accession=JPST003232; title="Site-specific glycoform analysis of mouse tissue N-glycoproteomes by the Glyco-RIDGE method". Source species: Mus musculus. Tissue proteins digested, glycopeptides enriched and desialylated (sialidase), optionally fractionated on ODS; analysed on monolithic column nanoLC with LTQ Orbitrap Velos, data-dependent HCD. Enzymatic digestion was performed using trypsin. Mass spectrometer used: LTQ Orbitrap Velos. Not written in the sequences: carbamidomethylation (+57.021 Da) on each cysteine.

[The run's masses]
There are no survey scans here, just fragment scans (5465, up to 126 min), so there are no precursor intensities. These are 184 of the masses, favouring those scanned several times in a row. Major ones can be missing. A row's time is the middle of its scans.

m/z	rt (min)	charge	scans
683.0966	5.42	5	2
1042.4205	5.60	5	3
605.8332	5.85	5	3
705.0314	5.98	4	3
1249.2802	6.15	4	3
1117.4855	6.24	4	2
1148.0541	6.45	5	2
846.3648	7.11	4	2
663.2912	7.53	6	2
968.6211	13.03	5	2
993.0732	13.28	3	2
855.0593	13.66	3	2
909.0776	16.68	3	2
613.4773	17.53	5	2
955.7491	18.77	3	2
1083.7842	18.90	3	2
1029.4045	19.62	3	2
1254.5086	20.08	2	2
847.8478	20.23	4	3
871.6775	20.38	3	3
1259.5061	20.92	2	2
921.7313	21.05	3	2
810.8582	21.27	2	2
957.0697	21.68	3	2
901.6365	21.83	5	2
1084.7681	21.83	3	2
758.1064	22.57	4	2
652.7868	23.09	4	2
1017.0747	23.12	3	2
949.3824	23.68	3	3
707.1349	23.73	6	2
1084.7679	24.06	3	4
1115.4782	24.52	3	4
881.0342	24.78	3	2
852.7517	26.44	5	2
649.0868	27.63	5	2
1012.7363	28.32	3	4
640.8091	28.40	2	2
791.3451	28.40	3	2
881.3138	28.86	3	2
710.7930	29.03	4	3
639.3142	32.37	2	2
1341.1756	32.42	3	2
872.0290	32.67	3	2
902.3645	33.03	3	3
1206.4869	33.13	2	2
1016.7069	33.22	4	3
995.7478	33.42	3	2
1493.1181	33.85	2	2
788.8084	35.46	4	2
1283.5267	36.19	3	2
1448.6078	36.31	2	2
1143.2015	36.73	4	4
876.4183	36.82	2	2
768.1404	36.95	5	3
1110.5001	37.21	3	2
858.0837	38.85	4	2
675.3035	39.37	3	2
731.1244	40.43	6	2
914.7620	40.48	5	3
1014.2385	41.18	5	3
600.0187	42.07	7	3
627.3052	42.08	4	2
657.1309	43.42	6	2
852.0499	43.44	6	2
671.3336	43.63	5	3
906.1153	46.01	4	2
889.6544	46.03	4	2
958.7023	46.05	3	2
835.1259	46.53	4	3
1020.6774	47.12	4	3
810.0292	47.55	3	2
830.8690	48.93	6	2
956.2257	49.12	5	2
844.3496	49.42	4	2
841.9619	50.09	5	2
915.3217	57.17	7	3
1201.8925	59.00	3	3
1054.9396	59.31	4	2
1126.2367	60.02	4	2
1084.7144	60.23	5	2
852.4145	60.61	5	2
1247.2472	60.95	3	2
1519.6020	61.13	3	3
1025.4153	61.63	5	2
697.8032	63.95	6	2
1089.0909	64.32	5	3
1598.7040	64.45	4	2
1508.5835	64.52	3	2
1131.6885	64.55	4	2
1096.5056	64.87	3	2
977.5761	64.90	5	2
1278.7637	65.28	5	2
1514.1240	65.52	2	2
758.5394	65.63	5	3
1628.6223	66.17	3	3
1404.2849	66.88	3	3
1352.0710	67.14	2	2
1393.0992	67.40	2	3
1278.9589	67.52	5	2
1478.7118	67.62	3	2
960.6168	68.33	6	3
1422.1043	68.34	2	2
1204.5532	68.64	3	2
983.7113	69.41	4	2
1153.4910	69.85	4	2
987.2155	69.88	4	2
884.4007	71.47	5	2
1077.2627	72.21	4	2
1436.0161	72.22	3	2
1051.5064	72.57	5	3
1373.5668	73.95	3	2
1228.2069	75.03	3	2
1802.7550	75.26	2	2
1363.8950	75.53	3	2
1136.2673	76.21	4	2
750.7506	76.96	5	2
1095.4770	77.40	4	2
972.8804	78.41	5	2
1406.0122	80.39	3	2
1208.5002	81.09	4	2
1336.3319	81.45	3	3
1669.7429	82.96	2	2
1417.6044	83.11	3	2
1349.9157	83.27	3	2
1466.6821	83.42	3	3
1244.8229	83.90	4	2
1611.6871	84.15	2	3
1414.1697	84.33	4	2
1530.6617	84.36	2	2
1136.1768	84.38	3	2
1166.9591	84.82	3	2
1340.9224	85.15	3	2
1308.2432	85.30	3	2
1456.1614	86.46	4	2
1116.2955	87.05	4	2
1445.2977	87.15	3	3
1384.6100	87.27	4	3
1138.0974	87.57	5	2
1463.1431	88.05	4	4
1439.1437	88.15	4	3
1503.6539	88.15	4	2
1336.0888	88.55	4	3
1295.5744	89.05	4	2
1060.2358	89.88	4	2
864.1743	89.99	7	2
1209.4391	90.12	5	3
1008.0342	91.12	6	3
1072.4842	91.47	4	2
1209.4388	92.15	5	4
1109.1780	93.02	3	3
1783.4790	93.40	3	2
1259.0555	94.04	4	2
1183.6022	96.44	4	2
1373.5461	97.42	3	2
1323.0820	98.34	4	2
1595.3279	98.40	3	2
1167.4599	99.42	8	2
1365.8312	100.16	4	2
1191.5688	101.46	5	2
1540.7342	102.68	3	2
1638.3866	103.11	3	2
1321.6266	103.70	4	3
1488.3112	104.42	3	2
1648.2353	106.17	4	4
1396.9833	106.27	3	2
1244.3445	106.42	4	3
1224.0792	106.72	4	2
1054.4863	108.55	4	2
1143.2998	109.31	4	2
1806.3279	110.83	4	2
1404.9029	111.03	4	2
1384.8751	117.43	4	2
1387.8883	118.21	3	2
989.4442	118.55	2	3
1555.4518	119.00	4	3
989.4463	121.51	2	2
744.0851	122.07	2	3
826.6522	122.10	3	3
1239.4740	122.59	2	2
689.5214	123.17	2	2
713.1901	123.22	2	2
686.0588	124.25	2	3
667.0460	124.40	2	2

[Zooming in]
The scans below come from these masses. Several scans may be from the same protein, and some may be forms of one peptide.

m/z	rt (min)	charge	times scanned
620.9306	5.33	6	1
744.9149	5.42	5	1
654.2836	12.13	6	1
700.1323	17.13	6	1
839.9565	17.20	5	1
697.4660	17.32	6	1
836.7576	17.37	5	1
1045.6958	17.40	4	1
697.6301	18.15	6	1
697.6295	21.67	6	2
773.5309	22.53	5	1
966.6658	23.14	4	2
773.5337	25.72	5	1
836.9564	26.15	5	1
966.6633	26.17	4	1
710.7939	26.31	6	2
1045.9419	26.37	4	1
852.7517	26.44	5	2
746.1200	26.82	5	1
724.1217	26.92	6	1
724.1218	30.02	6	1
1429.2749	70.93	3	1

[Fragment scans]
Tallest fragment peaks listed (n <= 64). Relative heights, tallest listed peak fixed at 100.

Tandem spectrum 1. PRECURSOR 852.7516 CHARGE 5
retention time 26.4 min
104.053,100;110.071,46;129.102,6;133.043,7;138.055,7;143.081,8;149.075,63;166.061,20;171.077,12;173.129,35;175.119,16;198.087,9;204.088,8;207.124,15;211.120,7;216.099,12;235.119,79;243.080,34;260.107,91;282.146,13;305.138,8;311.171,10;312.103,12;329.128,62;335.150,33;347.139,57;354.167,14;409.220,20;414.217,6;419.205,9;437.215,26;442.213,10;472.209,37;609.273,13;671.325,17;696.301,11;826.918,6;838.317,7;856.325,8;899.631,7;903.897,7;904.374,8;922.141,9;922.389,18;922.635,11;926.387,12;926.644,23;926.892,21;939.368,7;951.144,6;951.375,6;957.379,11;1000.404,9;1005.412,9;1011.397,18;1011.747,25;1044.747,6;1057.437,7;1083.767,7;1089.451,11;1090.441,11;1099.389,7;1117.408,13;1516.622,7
Likeliest peptide: MQSLPTTHPHPHS[Phospho]SSRPQSHTSNQCNQCTCSHHCR - doubtful; alternatively MQSLPTTHPHPHSSS[Phospho]RPQSHTSNQCNQCTCSHHCR - doubtful; alternatively MQSLPTTHPHPHSSSRPQSHT[Phospho]SNQCNQCTCSHHCR - doubtful; alternatively MQSLPTTHPHPHSS[Phospho]SRPQSHTSNQCNQCTCSHHCR - doubtful
These differ only in where the modification sits.
From: Nuclear transition protein 2 (Tnp2, P11378), if the peptide is right
Matched peaks (first sequence): 104.053 [immonium M]; 110.071 [immonium H]; 133.043 [immonium C(cam)]; 175.119 [y1]; 198.087 [int. QS-H2O]; 207.124 [int. HP-CO]; 216.099 [int. QS]; 235.119 [int. HP]; 243.080 [b2-NH3]; 260.107 [b2]; 305.138 [y4^2+]; 329.128 [b3-H2O]; 335.150 [y2]; 347.139 [b3]; 437.215 [int. PTTH]; 442.213 [b4-H2O]; 472.209 [y3]; 609.273 [y4]; 671.325 [int. PTTHPH]; 696.301 [y5]; 838.317 [y6-H2O]; 856.325 [y6]; 939.368 [y7-H2O]; 957.379 [y7]; 1099.389 [y8-H2O]; 1117.408 [y8]; 1516.622 [y25-H3PO4^2+]

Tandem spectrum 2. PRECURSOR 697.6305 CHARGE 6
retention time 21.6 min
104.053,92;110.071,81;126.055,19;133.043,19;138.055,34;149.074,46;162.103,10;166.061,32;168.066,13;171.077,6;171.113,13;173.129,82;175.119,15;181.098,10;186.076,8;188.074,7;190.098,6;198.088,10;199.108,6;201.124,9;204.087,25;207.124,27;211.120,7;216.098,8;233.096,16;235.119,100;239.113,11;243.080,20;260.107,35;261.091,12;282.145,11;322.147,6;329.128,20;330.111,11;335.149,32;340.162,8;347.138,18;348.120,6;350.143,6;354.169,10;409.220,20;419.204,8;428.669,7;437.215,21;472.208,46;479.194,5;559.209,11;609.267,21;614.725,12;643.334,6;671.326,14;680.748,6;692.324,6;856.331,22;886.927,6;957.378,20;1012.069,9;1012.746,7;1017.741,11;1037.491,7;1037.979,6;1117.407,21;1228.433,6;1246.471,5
Likeliest peptide: MQSLPTTHPHPHSSSRPQSHTSNQCN[Deamidated]QCTCSHHCR - doubtful; alternatively MQSLPTTHPHPHSSSRPQSHTSNQCNQ[Deamidated]CTCSHHCR - doubtful; alternatively MQSLPTTHPHPHSSSRPQSHTSN[Deamidated]QCNQCTCSHHCR - doubtful; alternatively MQSLPTTHPHPHSSSRPQ[Deamidated]SHTSNQCNQCTCSHHCR - doubtful
These differ only in where the modification sits.
From: Nuclear transition protein 2 (Tnp2, P11378), if the peptide is right
Matched peaks (first sequence): 104.053 [immonium M]; 110.071 [immonium H]; 133.043 [immonium C(cam)]; 171.113 [int. PT-CO]; 173.129 [int. SL-CO]; 175.119 [y1]; 181.098 [int. PT-H2O]; 198.088 [int. QS-H2O]; 199.108 [int. PT]; 201.124 [int. SL]; 207.124 [int. HP-CO]; 211.120 [int. TH-CO]; 216.098 [int. QS]; 235.119 [int. HP]; 239.113 [int. TH]; 243.080 [b2-NH3]; 260.107 [b2]; 329.128 [b3-H2O]; 330.111 [b3-NH3]; 335.149 [y2]; 340.162 [int. TTH]; 347.138 [b3]; 428.669 [y6^2+]; 437.215 [int. PTTH]; 472.208 [y3]; 479.194 [y7^2+]; 559.209 [y8^2+]; 609.267 [y4]; 614.725 [y9-NH3^2+]; 671.326 [int. PTTHPH]; 680.748 [y10^2+]; 856.331 [y6]; 957.378 [y7]; 1017.741 [y25^3+]; 1117.407 [y8]; 1228.433 [y9-NH3]

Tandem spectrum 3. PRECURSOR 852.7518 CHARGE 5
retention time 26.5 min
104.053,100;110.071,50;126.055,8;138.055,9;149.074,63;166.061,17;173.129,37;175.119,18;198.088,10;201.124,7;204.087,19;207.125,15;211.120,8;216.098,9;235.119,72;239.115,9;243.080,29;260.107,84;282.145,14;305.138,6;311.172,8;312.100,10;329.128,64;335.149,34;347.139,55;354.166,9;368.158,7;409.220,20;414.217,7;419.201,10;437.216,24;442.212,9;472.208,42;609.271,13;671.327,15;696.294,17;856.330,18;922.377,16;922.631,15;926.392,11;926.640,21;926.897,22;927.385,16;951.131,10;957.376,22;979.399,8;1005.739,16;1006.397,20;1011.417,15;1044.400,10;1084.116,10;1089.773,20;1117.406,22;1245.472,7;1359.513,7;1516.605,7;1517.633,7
Likeliest peptide: MQSLPTT[Phospho]HPHPHSSSRPQSHTSNQCNQCTCSHHCR - doubtful; alternatively MQSLPTTHPHPHS[Phospho]SSRPQSHTSNQCNQCTCSHHCR - doubtful; alternatively MQSLPTTHPHPHSSS[Phospho]RPQSHTSNQCNQCTCSHHCR - doubtful; alternatively MQSLPTTHPHPHSS[Phospho]SRPQSHTSNQCNQCTCSHHCR - doubtful
These differ only in where the modification sits.
From: Nuclear transition protein 2 (Tnp2, P11378), if the peptide is right
Matched peaks (first sequence): 104.053 [immonium M]; 110.071 [immonium H]; 173.129 [int. SL-CO]; 175.119 [y1]; 198.088 [int. QS-H2O]; 201.124 [int. SL]; 207.125 [int. HP-CO]; 211.120 [int. HT-CO]; 216.098 [int. QS]; 235.119 [int. HP]; 239.115 [int. HT]; 243.080 [b2-NH3]; 260.107 [b2]; 305.138 [y4^2+]; 329.128 [b3-H2O]; 335.149 [y2]; 347.139 [b3]; 442.212 [b4-H2O]; 472.208 [y3]; 609.271 [y4]; 696.294 [y5]; 856.330 [y6]; 957.376 [y7]; 1117.406 [y8]; 1245.472 [y9]; 1359.513 [y10]; 1516.605 [y25-H2O^2+]

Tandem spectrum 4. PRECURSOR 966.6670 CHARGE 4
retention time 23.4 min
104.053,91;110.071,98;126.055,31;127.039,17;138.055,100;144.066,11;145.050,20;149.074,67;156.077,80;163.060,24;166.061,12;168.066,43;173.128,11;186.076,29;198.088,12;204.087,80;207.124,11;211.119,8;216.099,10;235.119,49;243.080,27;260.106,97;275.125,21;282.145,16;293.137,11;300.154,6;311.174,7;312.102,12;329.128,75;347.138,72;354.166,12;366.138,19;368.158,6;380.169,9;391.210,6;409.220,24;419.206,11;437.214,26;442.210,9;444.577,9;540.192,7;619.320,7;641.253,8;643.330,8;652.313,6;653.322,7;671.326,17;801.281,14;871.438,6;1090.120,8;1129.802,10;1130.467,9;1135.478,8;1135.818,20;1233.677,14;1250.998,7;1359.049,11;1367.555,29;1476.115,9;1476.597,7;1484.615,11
Likeliest peptide: MQSLPTTHPHPHSSSRPQSHTSNQCNQCTCSHH - fairly confident
From: Nuclear transition protein 2 (Tnp2, P11378)
Matched peaks: 104.053 [immonium M]; 110.071 [immonium H]; 156.077 [y1]; 198.088 [int. QS-H2O]; 207.124 [int. HP-CO]; 216.099 [int. QS]; 235.119 [int. HP]; 243.080 [b2-NH3]; 260.106 [b2]; 275.125 [y2-H2O]; 282.145 [int. PTT-H2O]; 293.137 [y2]; 300.154 [int. PTT]; 329.128 [b3-H2O]; 347.138 [b3]; 380.169 [y3]; 437.214 [int. PTTH]; 442.210 [b4-H2O]; 540.192 [y4]; 641.253 [y5]; 652.313 [int. PHSSSR]; 671.326 [int. PTTHPH]; 801.281 [y6]; 1135.478 [y29^3+]; 1135.818 [y29^3+ 13C]; 1359.049 [y23-NH3^2+]; 1367.555 [y23^2+]; 1476.115 [y25-NH3^2+]; 1484.615 [y25^2+]

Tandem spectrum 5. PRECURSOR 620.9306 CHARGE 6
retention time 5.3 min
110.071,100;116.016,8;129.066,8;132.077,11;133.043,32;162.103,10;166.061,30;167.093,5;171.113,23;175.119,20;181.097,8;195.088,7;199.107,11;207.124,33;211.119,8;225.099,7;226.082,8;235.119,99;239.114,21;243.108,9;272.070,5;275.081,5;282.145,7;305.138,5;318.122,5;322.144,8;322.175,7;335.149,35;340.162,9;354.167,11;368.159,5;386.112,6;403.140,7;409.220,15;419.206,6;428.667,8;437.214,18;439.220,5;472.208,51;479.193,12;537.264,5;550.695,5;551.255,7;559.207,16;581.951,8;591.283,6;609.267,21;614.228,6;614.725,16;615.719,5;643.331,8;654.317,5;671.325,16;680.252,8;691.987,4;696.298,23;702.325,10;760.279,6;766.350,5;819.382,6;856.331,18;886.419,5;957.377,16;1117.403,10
Likeliest peptide: PTTHPHPHSSSRPQSHTSNQCNQCTCSHHCR - confident
From: Nuclear transition protein 2 (Tnp2, P11378)
Matched peaks: 110.071 [immonium H]; 133.043 [immonium C(cam)]; 171.113 [a2]; 175.119 [y1]; 181.097 [b2-H2O]; 199.107 [b2]; 207.124 [int. HP-CO]; 211.119 [int. TH-CO]; 225.099 [int. HS]; 235.119 [int. HP]; 239.114 [int. TH]; 243.108 [int. NQ]; 275.081 [int. CN]; 282.145 [b3-H2O]; 305.138 [y4^2+]; 318.122 [y2-NH3]; 335.149 [y2]; 340.162 [int. TTH]; 403.140 [int. NQC]; 409.220 [a4]; 419.206 [b4-H2O]; 428.667 [y6^2+]; 437.214 [b4]; 472.208 [y3]; 479.193 [y7^2+]; 550.695 [y8-NH3^2+]; 551.255 [int. PQSHT]; 559.207 [y8^2+]; 591.283 [b16^3+]; 609.267 [y4]; 614.228 [y9-H2O^2+]; 614.725 [y9-NH3^2+]; 643.331 [a6]; 671.325 [b6]; 680.252 [y10^2+]; 691.987 [b19^3+]; 696.298 [y5]; 760.279 [y11^2+]; 856.331 [y6]; 886.419 [b16^2+]; 957.377 [y7]; 1117.403 [y8]

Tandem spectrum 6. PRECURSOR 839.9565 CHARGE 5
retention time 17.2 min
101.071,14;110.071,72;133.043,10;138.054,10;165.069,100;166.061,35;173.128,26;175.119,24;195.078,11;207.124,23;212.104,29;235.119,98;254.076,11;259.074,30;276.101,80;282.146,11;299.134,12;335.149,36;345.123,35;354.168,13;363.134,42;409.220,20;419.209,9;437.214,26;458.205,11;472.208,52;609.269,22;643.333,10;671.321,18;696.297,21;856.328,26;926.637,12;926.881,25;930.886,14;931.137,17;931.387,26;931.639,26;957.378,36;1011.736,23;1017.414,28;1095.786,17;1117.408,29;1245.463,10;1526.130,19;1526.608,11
Against scan 5, this peptide measures about 475.21 Da heavier. Recurring here: scan 5's y1, y2, y3, y4, y5, y6, y7 and y8.
Likeliest peptide: M[Oxidation]QSLPTTHPHPHSSSRPQSHTSNQCNQCTCSHHCR - fairly confident
From: Nuclear transition protein 2 (Tnp2, P11378)
Matched peaks: 101.071 [immonium Q]; 110.071 [immonium H]; 133.043 [immonium C(cam)]; 175.119 [y1]; 207.124 [int. HP-CO]; 212.104 [b2-CH4SO]; 235.119 [int. HP]; 259.074 [b2-NH3]; 276.101 [b2]; 299.134 [b3-CH4SO]; 335.149 [y2]; 345.123 [b3-H2O]; 363.134 [b3]; 437.214 [int. PTTH]; 458.205 [b4-H2O]; 472.208 [y3]; 609.269 [y4]; 671.321 [int. PTTHPH]; 696.297 [y5]; 856.328 [y6]; 957.378 [y7]; 1017.414 [y25^3+]; 1117.408 [y8]; 1245.463 [y9]

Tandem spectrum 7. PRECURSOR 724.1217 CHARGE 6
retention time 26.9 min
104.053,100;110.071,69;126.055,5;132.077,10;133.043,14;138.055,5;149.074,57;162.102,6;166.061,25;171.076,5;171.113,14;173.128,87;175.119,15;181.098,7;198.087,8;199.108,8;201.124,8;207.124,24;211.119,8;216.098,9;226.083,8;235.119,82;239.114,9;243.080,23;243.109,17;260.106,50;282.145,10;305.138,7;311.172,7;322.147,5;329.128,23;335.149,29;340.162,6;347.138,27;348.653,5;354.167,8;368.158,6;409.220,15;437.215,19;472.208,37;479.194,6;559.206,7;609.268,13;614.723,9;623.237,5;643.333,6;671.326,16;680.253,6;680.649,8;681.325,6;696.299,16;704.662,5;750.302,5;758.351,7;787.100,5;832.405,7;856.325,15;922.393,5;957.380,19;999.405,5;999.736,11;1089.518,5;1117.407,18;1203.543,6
Likeliest peptide: no peptide assigned

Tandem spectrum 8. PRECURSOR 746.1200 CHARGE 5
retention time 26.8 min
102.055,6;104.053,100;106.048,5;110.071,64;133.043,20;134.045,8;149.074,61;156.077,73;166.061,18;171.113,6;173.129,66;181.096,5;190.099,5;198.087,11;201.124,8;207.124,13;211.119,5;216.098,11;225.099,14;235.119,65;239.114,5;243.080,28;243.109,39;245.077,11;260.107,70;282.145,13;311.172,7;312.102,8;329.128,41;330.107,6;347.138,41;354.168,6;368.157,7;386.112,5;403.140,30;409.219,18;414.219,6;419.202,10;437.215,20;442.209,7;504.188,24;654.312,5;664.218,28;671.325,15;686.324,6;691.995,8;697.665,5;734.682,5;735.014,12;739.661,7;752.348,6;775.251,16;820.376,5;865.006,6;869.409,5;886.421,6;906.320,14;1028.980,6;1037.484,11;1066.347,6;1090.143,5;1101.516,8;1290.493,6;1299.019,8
Relative to scan 4, this peptide measures about 137.08 Da lighter. The peaks in common include that scan's b2, b3 and y1. Shifted by that mass, divided by the ion's charge: that scan's y5 to 504.188 (y4 here), y6 to 664.218 (y5 here), y23^2+ to 1299.019 (y22^2+ here).
Likeliest peptide: MQSLPTTHPHPHSSSRPQSHTSNQCNQCTCSH - fairly confident
From: Nuclear transition protein 2 (Tnp2, P11378)
Matched peaks: 104.053 [immonium M]; 110.071 [immonium H]; 133.043 [immonium C(cam)]; 156.077 [y1]; 173.129 [int. SL-CO]; 198.087 [int. QS-H2O]; 201.124 [int. SL]; 207.124 [int. HP-CO]; 211.119 [int. TH-CO]; 216.098 [int. QS]; 225.099 [y2-H2O]; 235.119 [int. HP]; 239.114 [int. TH]; 243.080 [b2-NH3]; 243.109 [y2]; 260.107 [b2]; 329.128 [b3-H2O]; 347.138 [b3]; 403.140 [y3]; 437.215 [int. PTTH]; 442.209 [b4-H2O]; 504.188 [y4]; 664.218 [y5]; 671.325 [int. PTTHPH]; 775.251 [y6-NH3]; 906.320 [y7]; 1066.347 [y8]; 1299.019 [y22^2+]

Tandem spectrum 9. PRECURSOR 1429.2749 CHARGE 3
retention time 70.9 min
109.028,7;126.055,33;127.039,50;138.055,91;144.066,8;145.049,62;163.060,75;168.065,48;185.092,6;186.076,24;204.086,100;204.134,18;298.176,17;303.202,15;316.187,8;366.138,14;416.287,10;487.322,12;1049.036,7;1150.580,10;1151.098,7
Likeliest peptide: TTLVDNNTWNNSHIALVGK, carrying an N-glycan of composition HexNAc2Hex11 (+2188.740 Da) at an undetermined site - fairly confident
From: Dolichyl-diphosphooligosaccharide--protein glycosyltransferase subunit STT3B (Stt3b, Q3TDQ1)
Matched peaks: 138.055 [ox HexNAc fragment]; 144.066 [ox HexNAc fragment]; 168.065 [ox HexNAc-2H2O]; 185.092 [b2-H2O]; 186.076 [ox HexNAc-H2O]; 204.086 [ox HexNAc]; 204.134 [y2]; 298.176 [b3-H2O]; 303.202 [y3]; 316.187 [b3]; 366.138 [ox HexHexNAc]; 416.287 [y4]; 487.322 [y5]; 1049.036 [Y0^2+]; 1150.580 [Y1^2+]

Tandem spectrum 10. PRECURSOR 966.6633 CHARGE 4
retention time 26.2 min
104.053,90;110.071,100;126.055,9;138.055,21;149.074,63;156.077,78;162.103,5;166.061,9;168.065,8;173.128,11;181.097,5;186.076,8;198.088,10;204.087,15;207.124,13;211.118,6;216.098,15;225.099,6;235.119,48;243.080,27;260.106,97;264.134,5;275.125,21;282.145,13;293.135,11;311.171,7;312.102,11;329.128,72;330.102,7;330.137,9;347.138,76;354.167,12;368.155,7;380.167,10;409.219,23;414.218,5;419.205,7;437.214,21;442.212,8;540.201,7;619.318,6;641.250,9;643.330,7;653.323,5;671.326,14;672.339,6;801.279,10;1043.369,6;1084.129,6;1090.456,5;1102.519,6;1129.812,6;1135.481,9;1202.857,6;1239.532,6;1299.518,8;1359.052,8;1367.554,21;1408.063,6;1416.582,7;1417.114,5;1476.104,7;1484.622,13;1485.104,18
The same precursor as scan 4, but 3 min later. Recurring here: that scan's y2, y3, y4, y5, y6, y23^2+, y25^2+ and y29^3+.
Likeliest peptide: MQSLPTTHPHPHSSSRPQSHTSNQCNQCTCSHH - fairly confident
From: Nuclear transition protein 2 (Tnp2, P11378)
Matched peaks: 104.053 [immonium M]; 110.071 [immonium H]; 156.077 [y1]; 198.088 [int. QS-H2O]; 207.124 [int. HP-CO]; 216.098 [int. QS]; 225.099 [int. HS]; 235.119 [int. HP]; 243.080 [b2-NH3]; 260.106 [b2]; 275.125 [y2-H2O]; 293.135 [y2]; 329.128 [b3-H2O]; 347.138 [b3]; 380.167 [y3]; 437.214 [int. PTTH]; 442.212 [b4-H2O]; 540.201 [y4]; 641.250 [y5]; 671.326 [int. PTTHPH]; 801.279 [y6]; 1043.369 [y8]; 1135.481 [y29^3+]; 1359.052 [y23-NH3^2+]; 1367.554 [y23^2+]; 1476.104 [y25-NH3^2+]; 1484.622 [y25^2+]

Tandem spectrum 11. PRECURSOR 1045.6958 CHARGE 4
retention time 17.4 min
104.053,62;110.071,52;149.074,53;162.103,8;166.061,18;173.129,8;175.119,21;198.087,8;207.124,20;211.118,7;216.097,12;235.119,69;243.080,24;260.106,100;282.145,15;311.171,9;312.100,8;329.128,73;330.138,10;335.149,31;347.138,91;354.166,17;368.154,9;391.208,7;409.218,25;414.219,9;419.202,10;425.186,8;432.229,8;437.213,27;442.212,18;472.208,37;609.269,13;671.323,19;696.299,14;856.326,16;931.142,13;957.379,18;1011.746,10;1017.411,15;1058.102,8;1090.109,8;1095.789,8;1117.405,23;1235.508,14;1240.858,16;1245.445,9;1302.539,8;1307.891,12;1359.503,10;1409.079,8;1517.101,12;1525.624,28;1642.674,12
Compared with scan 6, this peptide measures about 15.99 Da lighter. The peaks in common include that scan's y2, y3, y4, y5, y6, y7, y8 and y25^3+. Shifted by that mass: scan 6's b2 to 260.106, b3 to 347.138.
Likeliest peptide: MQSLPTTHPHPHSSSRPQSHTSNQCNQCTCSHHCR - fairly confident
From: Nuclear transition protein 2 (Tnp2, P11378)
Matched peaks: 104.053 [immonium M]; 110.071 [immonium H]; 175.119 [y1]; 198.087 [int. QS-H2O]; 207.124 [int. HP-CO]; 216.097 [int. QS]; 235.119 [int. HP]; 243.080 [b2-NH3]; 260.106 [b2]; 329.128 [b3-H2O]; 330.138 [int. SNQ]; 335.149 [y2]; 347.138 [b3]; 437.213 [int. PTTH]; 442.212 [b4-H2O]; 472.208 [y3]; 609.269 [y4]; 671.323 [int. PTTHPH]; 696.299 [y5]; 856.326 [y6]; 957.379 [y7]; 1017.411 [y25^3+]; 1117.405 [y8]; 1240.858 [y31^3+]; 1359.503 [y10]; 1517.101 [y25-NH3^2+]; 1525.624 [y25^2+]; 1642.674 [y27^2+]

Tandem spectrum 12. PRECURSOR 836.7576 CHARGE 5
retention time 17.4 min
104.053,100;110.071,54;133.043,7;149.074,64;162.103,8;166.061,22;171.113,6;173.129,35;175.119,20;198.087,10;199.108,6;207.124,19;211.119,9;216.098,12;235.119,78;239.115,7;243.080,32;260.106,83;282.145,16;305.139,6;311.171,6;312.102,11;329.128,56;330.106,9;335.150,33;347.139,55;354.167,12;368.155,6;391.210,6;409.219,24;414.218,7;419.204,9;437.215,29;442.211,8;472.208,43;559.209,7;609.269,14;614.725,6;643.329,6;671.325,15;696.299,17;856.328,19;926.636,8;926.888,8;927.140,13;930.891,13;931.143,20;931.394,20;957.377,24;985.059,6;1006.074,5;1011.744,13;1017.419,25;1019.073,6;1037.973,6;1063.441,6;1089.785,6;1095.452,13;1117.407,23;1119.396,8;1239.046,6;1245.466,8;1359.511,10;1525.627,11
Same neutral mass as scan 11, at another charge and at about the same time. The peaks in common include that scan's y4, y5, y6, y7, y8, y10, y25^2+ and y25^3+.
Likeliest peptide: MQSLPTTHPHPHSSSRPQSHTSNQCNQCTCSHHCR - fairly confident
From: Nuclear transition protein 2 (Tnp2, P11378)
Matched peaks: 104.053 [immonium M]; 110.071 [immonium H]; 133.043 [immonium C(cam)]; 171.113 [int. PT-CO]; 175.119 [y1]; 198.087 [int. QS-H2O]; 199.108 [int. PT]; 207.124 [int. HP-CO]; 211.119 [int. TH-CO]; 216.098 [int. QS]; 235.119 [int. HP]; 239.115 [int. TH]; 243.080 [b2-NH3]; 260.106 [b2]; 305.139 [y4^2+]; 329.128 [b3-H2O]; 335.150 [y2]; 347.139 [b3]; 437.215 [int. PTTH]; 442.211 [b4-H2O]; 472.208 [y3]; 559.209 [y8^2+]; 609.269 [y4]; 614.725 [y9-NH3^2+]; 671.325 [int. PTTHPH]; 696.299 [y5]; 856.328 [y6]; 957.377 [y7]; 985.059 [y24^3+]; 1017.419 [y25^3+]; 1095.452 [y27^3+]; 1117.407 [y8]; 1245.466 [y9]; 1359.511 [y10]; 1525.627 [y25^2+]

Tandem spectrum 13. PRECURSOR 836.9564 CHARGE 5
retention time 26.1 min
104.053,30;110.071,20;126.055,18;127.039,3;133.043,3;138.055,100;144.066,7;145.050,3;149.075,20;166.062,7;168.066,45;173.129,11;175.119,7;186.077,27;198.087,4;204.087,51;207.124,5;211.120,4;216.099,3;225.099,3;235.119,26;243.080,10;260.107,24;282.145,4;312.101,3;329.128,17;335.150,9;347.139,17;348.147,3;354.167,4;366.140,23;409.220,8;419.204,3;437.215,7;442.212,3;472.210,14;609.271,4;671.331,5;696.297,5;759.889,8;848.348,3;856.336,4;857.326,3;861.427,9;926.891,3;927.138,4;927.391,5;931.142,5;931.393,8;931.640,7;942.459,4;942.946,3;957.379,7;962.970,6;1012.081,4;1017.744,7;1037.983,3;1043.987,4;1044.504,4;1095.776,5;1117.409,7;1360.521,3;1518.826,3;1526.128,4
Likeliest peptide: MQSLPTTHPHPHSSSRPQSHTSN[Deamidated]QCNQCTCSHHCR - doubtful; alternatively MQSLPTTHPHPHSSSRPQSHTSNQCN[Deamidated]QCTCSHHCR - doubtful; alternatively MQSLPTTHPHPHSSSRPQSHTSNQCNQ[Deamidated]CTCSHHCR - doubtful; alternatively MQSLPTTHPHPHSSSRPQ[Deamidated]SHTSNQCNQCTCSHHCR - doubtful
These differ only in where the modification sits.
From: Nuclear transition protein 2 (Tnp2, P11378), if the peptide is right
Matched peaks (first sequence): 104.053 [immonium M]; 110.071 [immonium H]; 133.043 [immonium C(cam)]; 175.119 [y1]; 243.080 [b2-NH3]; 260.107 [b2]; 329.128 [b3-H2O]; 335.150 [y2]; 347.139 [b3]; 437.215 [int. PTTH]; 442.212 [b4-H2O]; 472.210 [y3]; 609.271 [y4]; 671.331 [int. PTTHPH]; 696.297 [y5]; 856.336 [y6]; 957.379 [y7]; 1017.744 [y25^3+]; 1095.776 [y27^3+]; 1117.409 [y8]; 1526.128 [y25^2+]

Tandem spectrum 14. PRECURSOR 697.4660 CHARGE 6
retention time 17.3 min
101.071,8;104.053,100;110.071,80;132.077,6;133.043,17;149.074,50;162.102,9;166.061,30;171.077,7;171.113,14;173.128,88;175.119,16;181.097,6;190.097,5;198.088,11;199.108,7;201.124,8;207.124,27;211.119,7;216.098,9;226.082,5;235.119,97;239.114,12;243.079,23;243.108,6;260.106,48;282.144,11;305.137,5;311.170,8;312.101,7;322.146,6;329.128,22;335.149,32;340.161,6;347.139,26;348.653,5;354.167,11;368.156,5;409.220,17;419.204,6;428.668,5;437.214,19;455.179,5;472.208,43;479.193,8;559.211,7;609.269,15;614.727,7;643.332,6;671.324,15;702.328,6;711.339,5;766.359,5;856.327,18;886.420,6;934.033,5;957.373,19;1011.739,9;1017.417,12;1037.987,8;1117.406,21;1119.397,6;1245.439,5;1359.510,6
The same neutral mass as scan 12, in a different charge state and at about the same time. Shared peaks include that scan's y4, y4^2+, y6, y7, y8, y8^2+, y10 and y25^3+.
Likeliest peptide: MQSLPTTHPHPHSSSRPQSHTSNQCNQCTCSHHCR - fairly confident
From: Nuclear transition protein 2 (Tnp2, P11378)
Matched peaks: 101.071 [immonium Q]; 104.053 [immonium M]; 110.071 [immonium H]; 133.043 [immonium C(cam)]; 171.113 [int. PT-CO]; 173.128 [int. SL-CO]; 175.119 [y1]; 181.097 [int. PT-H2O]; 198.088 [int. QS-H2O]; 199.108 [int. PT]; 201.124 [int. SL]; 207.124 [int. HP-CO]; 211.119 [int. TH-CO]; 216.098 [int. QS]; 235.119 [int. HP]; 239.114 [int. TH]; 243.079 [b2-NH3]; 243.108 [int. NQ]; 260.106 [b2]; 305.137 [y4^2+]; 329.128 [b3-H2O]; 335.149 [y2]; 340.161 [int. TTH]; 347.139 [b3]; 348.653 [y5^2+]; 428.668 [y6^2+]; 437.214 [int. PTTH]; 455.179 [y3-NH3]; 472.208 [y3]; 479.193 [y7^2+]; 559.211 [y8^2+]; 609.269 [y4]; 614.727 [y9-NH3^2+]; 671.324 [int. PTTHPH]; 856.327 [y6]; 957.373 [y7]; 1017.417 [y25^3+]; 1117.406 [y8]; 1359.510 [y10]

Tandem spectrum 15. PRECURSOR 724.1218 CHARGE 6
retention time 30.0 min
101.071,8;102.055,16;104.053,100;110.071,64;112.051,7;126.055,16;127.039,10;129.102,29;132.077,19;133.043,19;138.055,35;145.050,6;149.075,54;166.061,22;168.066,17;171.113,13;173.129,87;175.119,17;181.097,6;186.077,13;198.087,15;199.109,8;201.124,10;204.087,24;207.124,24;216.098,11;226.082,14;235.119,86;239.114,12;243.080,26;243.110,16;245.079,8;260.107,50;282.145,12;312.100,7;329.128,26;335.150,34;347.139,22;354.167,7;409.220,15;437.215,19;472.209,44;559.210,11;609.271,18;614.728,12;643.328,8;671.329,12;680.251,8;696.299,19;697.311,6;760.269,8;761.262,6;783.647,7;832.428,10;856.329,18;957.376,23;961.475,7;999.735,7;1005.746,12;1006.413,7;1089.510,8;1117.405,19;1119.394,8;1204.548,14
Likeliest peptide: no confident match

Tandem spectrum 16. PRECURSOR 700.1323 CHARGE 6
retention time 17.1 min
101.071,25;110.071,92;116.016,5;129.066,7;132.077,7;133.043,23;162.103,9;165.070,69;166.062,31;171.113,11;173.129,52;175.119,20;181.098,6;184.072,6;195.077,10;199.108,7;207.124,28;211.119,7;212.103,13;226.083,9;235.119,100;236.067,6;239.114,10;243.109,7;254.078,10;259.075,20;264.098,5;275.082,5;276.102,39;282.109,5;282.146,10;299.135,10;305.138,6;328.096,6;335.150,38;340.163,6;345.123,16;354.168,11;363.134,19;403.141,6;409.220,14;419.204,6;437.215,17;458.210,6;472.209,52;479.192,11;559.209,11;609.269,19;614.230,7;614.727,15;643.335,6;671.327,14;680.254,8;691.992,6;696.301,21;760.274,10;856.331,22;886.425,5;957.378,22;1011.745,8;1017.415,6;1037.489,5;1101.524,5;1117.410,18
The same neutral mass as scan 6, in a different charge state and at about the same time. Recurring here: that scan's y2, y3, y4, y5, y6, y7, y8 and y25^3+.
Likeliest peptide: M[Oxidation]QSLPTTHPHPHSSSRPQSHTSNQCNQCTCSHHCR - fairly confident
From: Nuclear transition protein 2 (Tnp2, P11378)
Matched peaks: 101.071 [immonium Q]; 110.071 [immonium H]; 133.043 [immonium C(cam)]; 171.113 [int. PT-CO]; 175.119 [y1]; 181.098 [int. PT-H2O]; 199.108 [int. PT]; 207.124 [int. HP-CO]; 211.119 [int. TH-CO]; 212.103 [b2-CH4SO]; 235.119 [int. HP]; 239.114 [int. TH]; 243.109 [int. NQ]; 259.075 [b2-NH3]; 275.082 [int. CN]; 276.102 [b2]; 299.135 [b3-CH4SO]; 305.138 [y4^2+]; 335.150 [y2]; 340.163 [int. TTH]; 345.123 [b3-H2O]; 363.134 [b3]; 403.141 [int. NQC]; 437.215 [int. PTTH]; 458.210 [b4-H2O]; 472.209 [y3]; 479.192 [y7^2+]; 559.209 [y8^2+]; 609.269 [y4]; 614.230 [y9-H2O^2+]; 614.727 [y9-NH3^2+]; 671.327 [int. PTTHPH]; 680.254 [y10^2+]; 696.301 [y5]; 760.274 [y11^2+]; 856.331 [y6]; 957.378 [y7]; 1017.415 [y25^3+]; 1117.410 [y8]

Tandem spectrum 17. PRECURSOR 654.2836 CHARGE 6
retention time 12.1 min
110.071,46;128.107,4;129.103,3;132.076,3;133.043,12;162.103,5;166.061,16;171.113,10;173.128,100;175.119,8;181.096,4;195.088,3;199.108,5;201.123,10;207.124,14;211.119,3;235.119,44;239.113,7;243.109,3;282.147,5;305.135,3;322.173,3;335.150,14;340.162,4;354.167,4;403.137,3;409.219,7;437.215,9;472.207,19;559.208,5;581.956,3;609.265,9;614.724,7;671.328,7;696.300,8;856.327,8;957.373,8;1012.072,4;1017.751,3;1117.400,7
Against scan 5, the neutral mass is about 200.12 Da heavier. Recurring here: scan 5's y3, y4, y4^2+, y5, y6, y7, y8 and y8^2+.
Likeliest peptide: SLPTTHPHPHSSSRPQSHTSNQCNQCTCSHHCR - fairly confident
From: Nuclear transition protein 2 (Tnp2, P11378)
Matched peaks: 110.071 [immonium H]; 133.043 [immonium C(cam)]; 171.113 [int. PT-CO]; 173.128 [a2]; 175.119 [y1]; 181.096 [int. PT-H2O]; 199.108 [int. PT]; 201.123 [b2]; 207.124 [int. HP-CO]; 211.119 [int. TH-CO]; 235.119 [int. HP]; 239.113 [int. TH]; 243.109 [int. NQ]; 305.135 [y4^2+]; 335.150 [y2]; 340.162 [int. TTH]; 403.137 [int. NQC]; 437.215 [int. PTTH]; 472.207 [y3]; 559.208 [y8^2+]; 609.265 [y4]; 614.724 [y9-NH3^2+]; 671.328 [int. PTTHPH]; 696.300 [y5]; 856.327 [y6]; 957.373 [y7]; 1117.400 [y8]

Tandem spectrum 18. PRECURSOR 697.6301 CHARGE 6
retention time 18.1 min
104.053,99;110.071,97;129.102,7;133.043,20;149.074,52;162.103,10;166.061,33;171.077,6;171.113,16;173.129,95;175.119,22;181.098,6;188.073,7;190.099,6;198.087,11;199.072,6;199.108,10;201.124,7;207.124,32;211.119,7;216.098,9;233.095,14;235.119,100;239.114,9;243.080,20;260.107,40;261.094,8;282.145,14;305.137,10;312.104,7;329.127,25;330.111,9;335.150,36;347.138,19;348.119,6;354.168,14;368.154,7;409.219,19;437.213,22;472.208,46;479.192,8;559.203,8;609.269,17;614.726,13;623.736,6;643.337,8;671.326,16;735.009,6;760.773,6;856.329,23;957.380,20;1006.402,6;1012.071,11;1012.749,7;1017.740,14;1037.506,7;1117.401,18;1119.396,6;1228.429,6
Likeliest peptide: MQSLPTTHPHPHSSSRPQSHTSNQCN[Deamidated]QCTCSHHCR - doubtful; alternatively MQSLPTTHPHPHSSSRPQSHTSNQCNQ[Deamidated]CTCSHHCR - doubtful; alternatively MQSLPTTHPHPHSSSRPQSHTSN[Deamidated]QCNQCTCSHHCR - doubtful; alternatively MQSLPTTHPHPHSSSRPQ[Deamidated]SHTSNQCNQCTCSHHCR - doubtful
These differ only in where the modification sits.
From: Nuclear transition protein 2 (Tnp2, P11378), if the peptide is right
Matched peaks (first sequence): 104.053 [immonium M]; 110.071 [immonium H]; 133.043 [immonium C(cam)]; 171.113 [int. PT-CO]; 173.129 [int. SL-CO]; 175.119 [y1]; 181.098 [int. PT-H2O]; 198.087 [int. QS-H2O]; 199.108 [int. PT]; 201.124 [int. SL]; 207.124 [int. HP-CO]; 211.119 [int. TH-CO]; 216.098 [int. QS]; 235.119 [int. HP]; 239.114 [int. TH]; 243.080 [b2-NH3]; 260.107 [b2]; 305.137 [y4^2+]; 329.127 [b3-H2O]; 330.111 [b3-NH3]; 335.150 [y2]; 347.138 [b3]; 437.213 [int. PTTH]; 472.208 [y3]; 479.192 [y7^2+]; 559.203 [y8^2+]; 609.269 [y4]; 614.726 [y9-NH3^2+]; 671.326 [int. PTTHPH]; 760.773 [y11^2+]; 856.329 [y6]; 957.380 [y7]; 1017.740 [y25^3+]; 1117.401 [y8]; 1228.429 [y9-NH3]

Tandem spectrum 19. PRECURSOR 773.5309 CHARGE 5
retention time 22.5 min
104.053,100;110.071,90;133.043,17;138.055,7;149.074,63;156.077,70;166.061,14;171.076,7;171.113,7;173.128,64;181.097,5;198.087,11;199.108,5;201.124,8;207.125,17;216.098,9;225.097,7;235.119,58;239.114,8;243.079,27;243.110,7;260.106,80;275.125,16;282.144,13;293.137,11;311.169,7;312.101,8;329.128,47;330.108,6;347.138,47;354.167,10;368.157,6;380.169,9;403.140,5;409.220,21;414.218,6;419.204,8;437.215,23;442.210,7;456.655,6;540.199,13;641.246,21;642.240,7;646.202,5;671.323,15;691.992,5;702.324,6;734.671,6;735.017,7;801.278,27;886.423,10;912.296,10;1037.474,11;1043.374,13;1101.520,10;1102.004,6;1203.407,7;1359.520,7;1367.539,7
The same neutral mass as scan 10, in a different charge state, but 4 min earlier. Recurring here: scan 10's b3, y1, y2, y3, y4, y5, y6 and y8.
Likeliest peptide: MQSLPTTHPHPHSSSRPQSHTSNQCNQCTCSHH - fairly confident
From: Nuclear transition protein 2 (Tnp2, P11378)
Matched peaks: 104.053 [immonium M]; 110.071 [immonium H]; 133.043 [immonium C(cam)]; 156.077 [y1]; 171.113 [int. PT-CO]; 173.128 [int. SL-CO]; 181.097 [int. PT-H2O]; 198.087 [int. QS-H2O]; 199.108 [int. PT]; 201.124 [int. SL]; 207.125 [int. HP-CO]; 216.098 [int. QS]; 225.097 [int. HS]; 235.119 [int. HP]; 239.114 [int. TH]; 243.079 [b2-NH3]; 243.110 [int. NQ]; 260.106 [b2]; 275.125 [y2-H2O]; 293.137 [y2]; 329.128 [b3-H2O]; 330.108 [b3-NH3]; 347.138 [b3]; 380.169 [y3]; 403.140 [int. NQC]; 437.215 [int. PTTH]; 442.210 [b4-H2O]; 456.655 [y7-NH3^2+]; 540.199 [y4]; 641.246 [y5]; 671.323 [int. PTTHPH]; 801.278 [y6]; 1043.374 [y8]; 1203.407 [y9]

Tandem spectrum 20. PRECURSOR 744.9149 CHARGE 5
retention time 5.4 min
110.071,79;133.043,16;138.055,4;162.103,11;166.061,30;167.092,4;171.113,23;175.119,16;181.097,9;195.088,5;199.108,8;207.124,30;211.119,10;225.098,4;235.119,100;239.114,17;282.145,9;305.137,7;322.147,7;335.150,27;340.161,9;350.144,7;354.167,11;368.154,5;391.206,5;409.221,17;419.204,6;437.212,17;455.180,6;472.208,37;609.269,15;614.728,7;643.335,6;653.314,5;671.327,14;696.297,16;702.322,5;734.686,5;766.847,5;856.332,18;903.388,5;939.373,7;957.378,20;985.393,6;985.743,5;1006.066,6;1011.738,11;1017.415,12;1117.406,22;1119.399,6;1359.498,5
Same neutral mass as scan 5, in a different charge state and at about the same time. Shared peaks include that scan's y2, y3, y4, y4^2+, y5, y6, y7 and y8.
Likeliest peptide: PTTHPHPHSSSRPQSHTSNQCNQCTCSHHCR - fairly confident
From: Nuclear transition protein 2 (Tnp2, P11378)
Matched peaks: 110.071 [immonium H]; 133.043 [immonium C(cam)]; 171.113 [a2]; 175.119 [y1]; 181.097 [b2-H2O]; 199.108 [b2]; 207.124 [int. HP-CO]; 211.119 [int. TH-CO]; 225.098 [int. HS]; 235.119 [int. HP]; 239.114 [int. TH]; 282.145 [b3-H2O]; 305.137 [y4^2+]; 335.150 [y2]; 340.161 [int. TTH]; 409.221 [a4]; 419.204 [b4-H2O]; 437.212 [b4]; 455.180 [y3-NH3]; 472.208 [y3]; 609.269 [y4]; 614.728 [y9-NH3^2+]; 643.335 [a6]; 653.314 [b6-H2O]; 671.327 [b6]; 696.297 [y5]; 734.686 [b20^3+]; 856.332 [y6]; 939.373 [y23^3+]; 957.378 [y7]; 1017.415 [y25^3+]; 1117.406 [y8]; 1359.498 [y10]

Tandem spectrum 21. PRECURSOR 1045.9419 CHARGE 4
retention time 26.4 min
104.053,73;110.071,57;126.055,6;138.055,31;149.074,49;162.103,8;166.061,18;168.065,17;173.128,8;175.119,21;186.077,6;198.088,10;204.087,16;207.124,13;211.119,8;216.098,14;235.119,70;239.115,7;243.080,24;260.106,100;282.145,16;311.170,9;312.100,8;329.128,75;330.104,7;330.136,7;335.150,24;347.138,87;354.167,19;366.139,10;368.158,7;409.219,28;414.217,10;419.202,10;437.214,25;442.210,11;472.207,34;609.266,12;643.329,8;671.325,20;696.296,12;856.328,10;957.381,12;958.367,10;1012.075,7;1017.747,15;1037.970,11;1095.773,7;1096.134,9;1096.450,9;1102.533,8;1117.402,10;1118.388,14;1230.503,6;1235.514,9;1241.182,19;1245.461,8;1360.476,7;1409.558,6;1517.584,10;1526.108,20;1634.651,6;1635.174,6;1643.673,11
Relative to scan 11, this peptide measures about 0.98 Da heavier. Recurring here: scan 11's y1, y2, y3, y4, y5, y6, y7 and y8. Moved by the same mass, divided by the ion's charge: scan 11's y10 to 1360.476, y25^2+ to 1526.108, y25^3+ to 1017.747, y31^3+ to 1241.182.
Likeliest peptide: MQSLPTTHPHPHSSSRPQSHTSNQCN[Deamidated]QCTCSHHCR - tentative; alternatively MQSLPTTHPHPHSSSRPQSHTSN[Deamidated]QCNQCTCSHHCR - doubtful; alternatively MQSLPTTHPHPHSSSRPQ[Deamidated]SHTSNQCNQCTCSHHCR - doubtful; alternatively MQSLPTTHPHPHSSSRPQSHTSNQ[Deamidated]CNQCTCSHHCR - doubtful
These differ only in where the modification sits.
From: Nuclear transition protein 2 (Tnp2, P11378), if the peptide is right
Matched peaks (first sequence): 104.053 [immonium M]; 110.071 [immonium H]; 175.119 [y1]; 198.088 [int. QS-H2O]; 207.124 [int. HP-CO]; 211.119 [int. TH-CO]; 216.098 [int. QS]; 235.119 [int. HP]; 239.115 [int. TH]; 243.080 [b2-NH3]; 260.106 [b2]; 329.128 [b3-H2O]; 335.150 [y2]; 347.138 [b3]; 437.214 [int. PTTH]; 442.210 [b4-H2O]; 472.207 [y3]; 609.266 [y4]; 671.325 [int. PTTHPH]; 696.296 [y5]; 856.328 [y6]; 957.381 [y7]; 1017.747 [y25^3+]; 1095.773 [y27^3+]; 1117.402 [y8]; 1241.182 [y31^3+]; 1245.461 [y9]; 1360.476 [y10]; 1517.584 [y25-NH3^2+]; 1526.108 [y25^2+]; 1634.651 [y27-NH3^2+]

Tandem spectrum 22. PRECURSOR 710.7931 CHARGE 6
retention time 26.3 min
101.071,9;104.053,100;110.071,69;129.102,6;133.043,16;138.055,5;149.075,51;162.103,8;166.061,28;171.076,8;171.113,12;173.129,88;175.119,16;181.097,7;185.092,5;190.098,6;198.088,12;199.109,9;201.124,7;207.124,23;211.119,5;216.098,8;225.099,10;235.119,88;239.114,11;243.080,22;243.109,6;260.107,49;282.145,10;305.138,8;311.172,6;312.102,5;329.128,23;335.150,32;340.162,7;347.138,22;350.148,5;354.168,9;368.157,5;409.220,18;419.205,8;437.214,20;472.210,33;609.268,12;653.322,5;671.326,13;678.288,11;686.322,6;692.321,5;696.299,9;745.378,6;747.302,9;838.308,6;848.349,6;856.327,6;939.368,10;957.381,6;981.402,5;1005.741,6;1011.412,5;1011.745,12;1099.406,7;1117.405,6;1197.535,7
Likeliest peptide: MQSLPT[Phospho]THPHPHSSSRPQSHTSNQCNQCTCSHHCR - doubtful; alternatively MQSLPTT[Phospho]HPHPHSSSRPQSHTSNQCNQCTCSHHCR - doubtful; alternatively MQSLPTTHPHPHS[Phospho]SSRPQSHTSNQCNQCTCSHHCR - doubtful; alternatively MQSLPTTHPHPHSSS[Phospho]RPQSHTSNQCNQCTCSHHCR - doubtful
These differ only in where the modification sits.
From: Nuclear transition protein 2 (Tnp2, P11378), if the peptide is right
Matched peaks (first sequence): 101.071 [immonium Q]; 104.053 [immonium M]; 110.071 [immonium H]; 133.043 [immonium C(cam)]; 173.129 [int. SL-CO]; 175.119 [y1]; 198.088 [int. QS-H2O]; 201.124 [int. SL]; 207.124 [int. HP-CO]; 211.119 [int. TH-CO]; 216.098 [int. QS]; 225.099 [int. HS]; 235.119 [int. HP]; 239.114 [int. TH]; 243.080 [b2-NH3]; 243.109 [int. NQ]; 260.107 [b2]; 305.138 [y4^2+]; 329.128 [b3-H2O]; 335.150 [y2]; 347.138 [b3]; 472.210 [y3]; 609.268 [y4]; 678.288 [y5-H2O]; 696.299 [y5]; 856.327 [y6]; 957.381 [y7]; 1099.406 [y8-H2O]; 1117.405 [y8]; 1197.535 [b21-H2O^2+]

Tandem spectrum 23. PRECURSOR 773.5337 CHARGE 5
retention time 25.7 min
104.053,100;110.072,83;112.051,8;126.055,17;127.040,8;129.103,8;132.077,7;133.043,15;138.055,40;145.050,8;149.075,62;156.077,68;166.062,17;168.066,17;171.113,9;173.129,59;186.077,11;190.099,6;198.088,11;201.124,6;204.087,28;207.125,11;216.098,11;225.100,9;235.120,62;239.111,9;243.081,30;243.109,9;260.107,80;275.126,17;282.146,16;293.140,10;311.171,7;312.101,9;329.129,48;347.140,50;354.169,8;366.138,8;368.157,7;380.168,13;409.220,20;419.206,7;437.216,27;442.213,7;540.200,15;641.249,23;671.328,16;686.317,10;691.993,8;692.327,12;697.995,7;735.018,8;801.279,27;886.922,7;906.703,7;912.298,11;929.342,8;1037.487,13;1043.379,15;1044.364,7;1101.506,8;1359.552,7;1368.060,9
The same neutral mass as scan 4, in a different charge state, but 2 min later. Recurring here: that scan's b2, b3, y1, y2, y3, y4, y5 and y6.
Likeliest peptide: MQSLPTTHPHPHSSSRPQSHTSNQCNQCTCSHH - fairly confident
From: Nuclear transition protein 2 (Tnp2, P11378)
Matched peaks: 104.053 [immonium M]; 110.072 [immonium H]; 133.043 [immonium C(cam)]; 156.077 [y1]; 173.129 [int. SL-CO]; 198.088 [int. QS-H2O]; 201.124 [int. SL]; 207.125 [int. HP-CO]; 216.098 [int. QS]; 225.100 [int. HS]; 235.120 [int. HP]; 243.081 [b2-NH3]; 243.109 [int. NQ]; 260.107 [b2]; 275.126 [y2-H2O]; 293.140 [y2]; 329.129 [b3-H2O]; 347.140 [b3]; 380.168 [y3]; 437.216 [int. PTTH]; 442.213 [b4-H2O]; 540.200 [y4]; 641.249 [y5]; 671.328 [int. PTTHPH]; 801.279 [y6]; 929.342 [y7]; 1043.379 [y8]

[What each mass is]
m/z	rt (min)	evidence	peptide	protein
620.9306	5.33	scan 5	PTTHPHPHSSSRPQSHTSNQCNQCTCSHHCR	Tnp2
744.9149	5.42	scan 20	PTTHPHPHSSSRPQSHTSNQCNQCTCSHHCR	Tnp2
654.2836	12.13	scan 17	SLPTTHPHPHSSSRPQSHTSNQCNQCTCSHHCR	Tnp2
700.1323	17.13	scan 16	M[Oxidation]QSLPTTHPHPHSSSRPQSHTSNQCNQCTCSHHCR	Tnp2
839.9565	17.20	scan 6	M[Oxidation]QSLPTTHPHPHSSSRPQSHTSNQCNQCTCSHHCR	Tnp2
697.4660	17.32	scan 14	MQSLPTTHPHPHSSSRPQSHTSNQCNQCTCSHHCR	Tnp2
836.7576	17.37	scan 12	MQSLPTTHPHPHSSSRPQSHTSNQCNQCTCSHHCR	Tnp2
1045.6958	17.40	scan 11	MQSLPTTHPHPHSSSRPQSHTSNQCNQCTCSHHCR	Tnp2
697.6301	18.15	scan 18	MQSLPTTHPHPHSSSRPQSHTSNQCN[Deamidated]QCTCSHHCR (only a guess)	Tnp2, if the peptide is right
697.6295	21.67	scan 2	MQSLPTTHPHPHSSSRPQSHTSNQCN[Deamidated]QCTCSHHCR (only a guess)	Tnp2, if the peptide is right
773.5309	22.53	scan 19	MQSLPTTHPHPHSSSRPQSHTSNQCNQCTCSHH	Tnp2
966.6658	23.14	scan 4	MQSLPTTHPHPHSSSRPQSHTSNQCNQCTCSHH	Tnp2
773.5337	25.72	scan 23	MQSLPTTHPHPHSSSRPQSHTSNQCNQCTCSHH	Tnp2
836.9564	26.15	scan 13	MQSLPTTHPHPHSSSRPQSHTSN[Deamidated]QCNQCTCSHHCR (only a guess)	Tnp2, if the peptide is right
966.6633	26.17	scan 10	MQSLPTTHPHPHSSSRPQSHTSNQCNQCTCSHH	Tnp2
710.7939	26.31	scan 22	MQSLPT[Phospho]THPHPHSSSRPQSHTSNQCNQCTCSHHCR (only a guess)	Tnp2, if the peptide is right
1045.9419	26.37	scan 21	MQSLPTTHPHPHSSSRPQSHTSNQCN[Deamidated]QCTCSHHCR (uncertain)	Tnp2, if the peptide is right
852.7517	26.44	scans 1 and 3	MQSLPTT[Phospho]HPHPHSSSRPQSHTSNQCNQCTCSHHCR (only a guess)	Tnp2, if the peptide is right
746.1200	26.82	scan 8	MQSLPTTHPHPHSSSRPQSHTSNQCNQCTCSH	Tnp2
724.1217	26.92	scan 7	unassigned	-
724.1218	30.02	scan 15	unassigned	-
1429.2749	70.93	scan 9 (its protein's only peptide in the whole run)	TTLVDNNTWNNSHIALVGK plus an N-glycan of composition HexNAc2Hex11 (+2188.740 Da), site not determined	Stt3b (rests on one peptide)

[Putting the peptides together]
- Scans 4, 5, 6, 8, 10, 11, 12, 14, 16, 17, 19, 20 and 23: 5 peptides of Nuclear transition protein 2 (Tnp2, P11378). These scans cover residues 5-39 of its 117 residues. Scans 1, 2, 3, 13, 18, 21 and 22 may belong here too.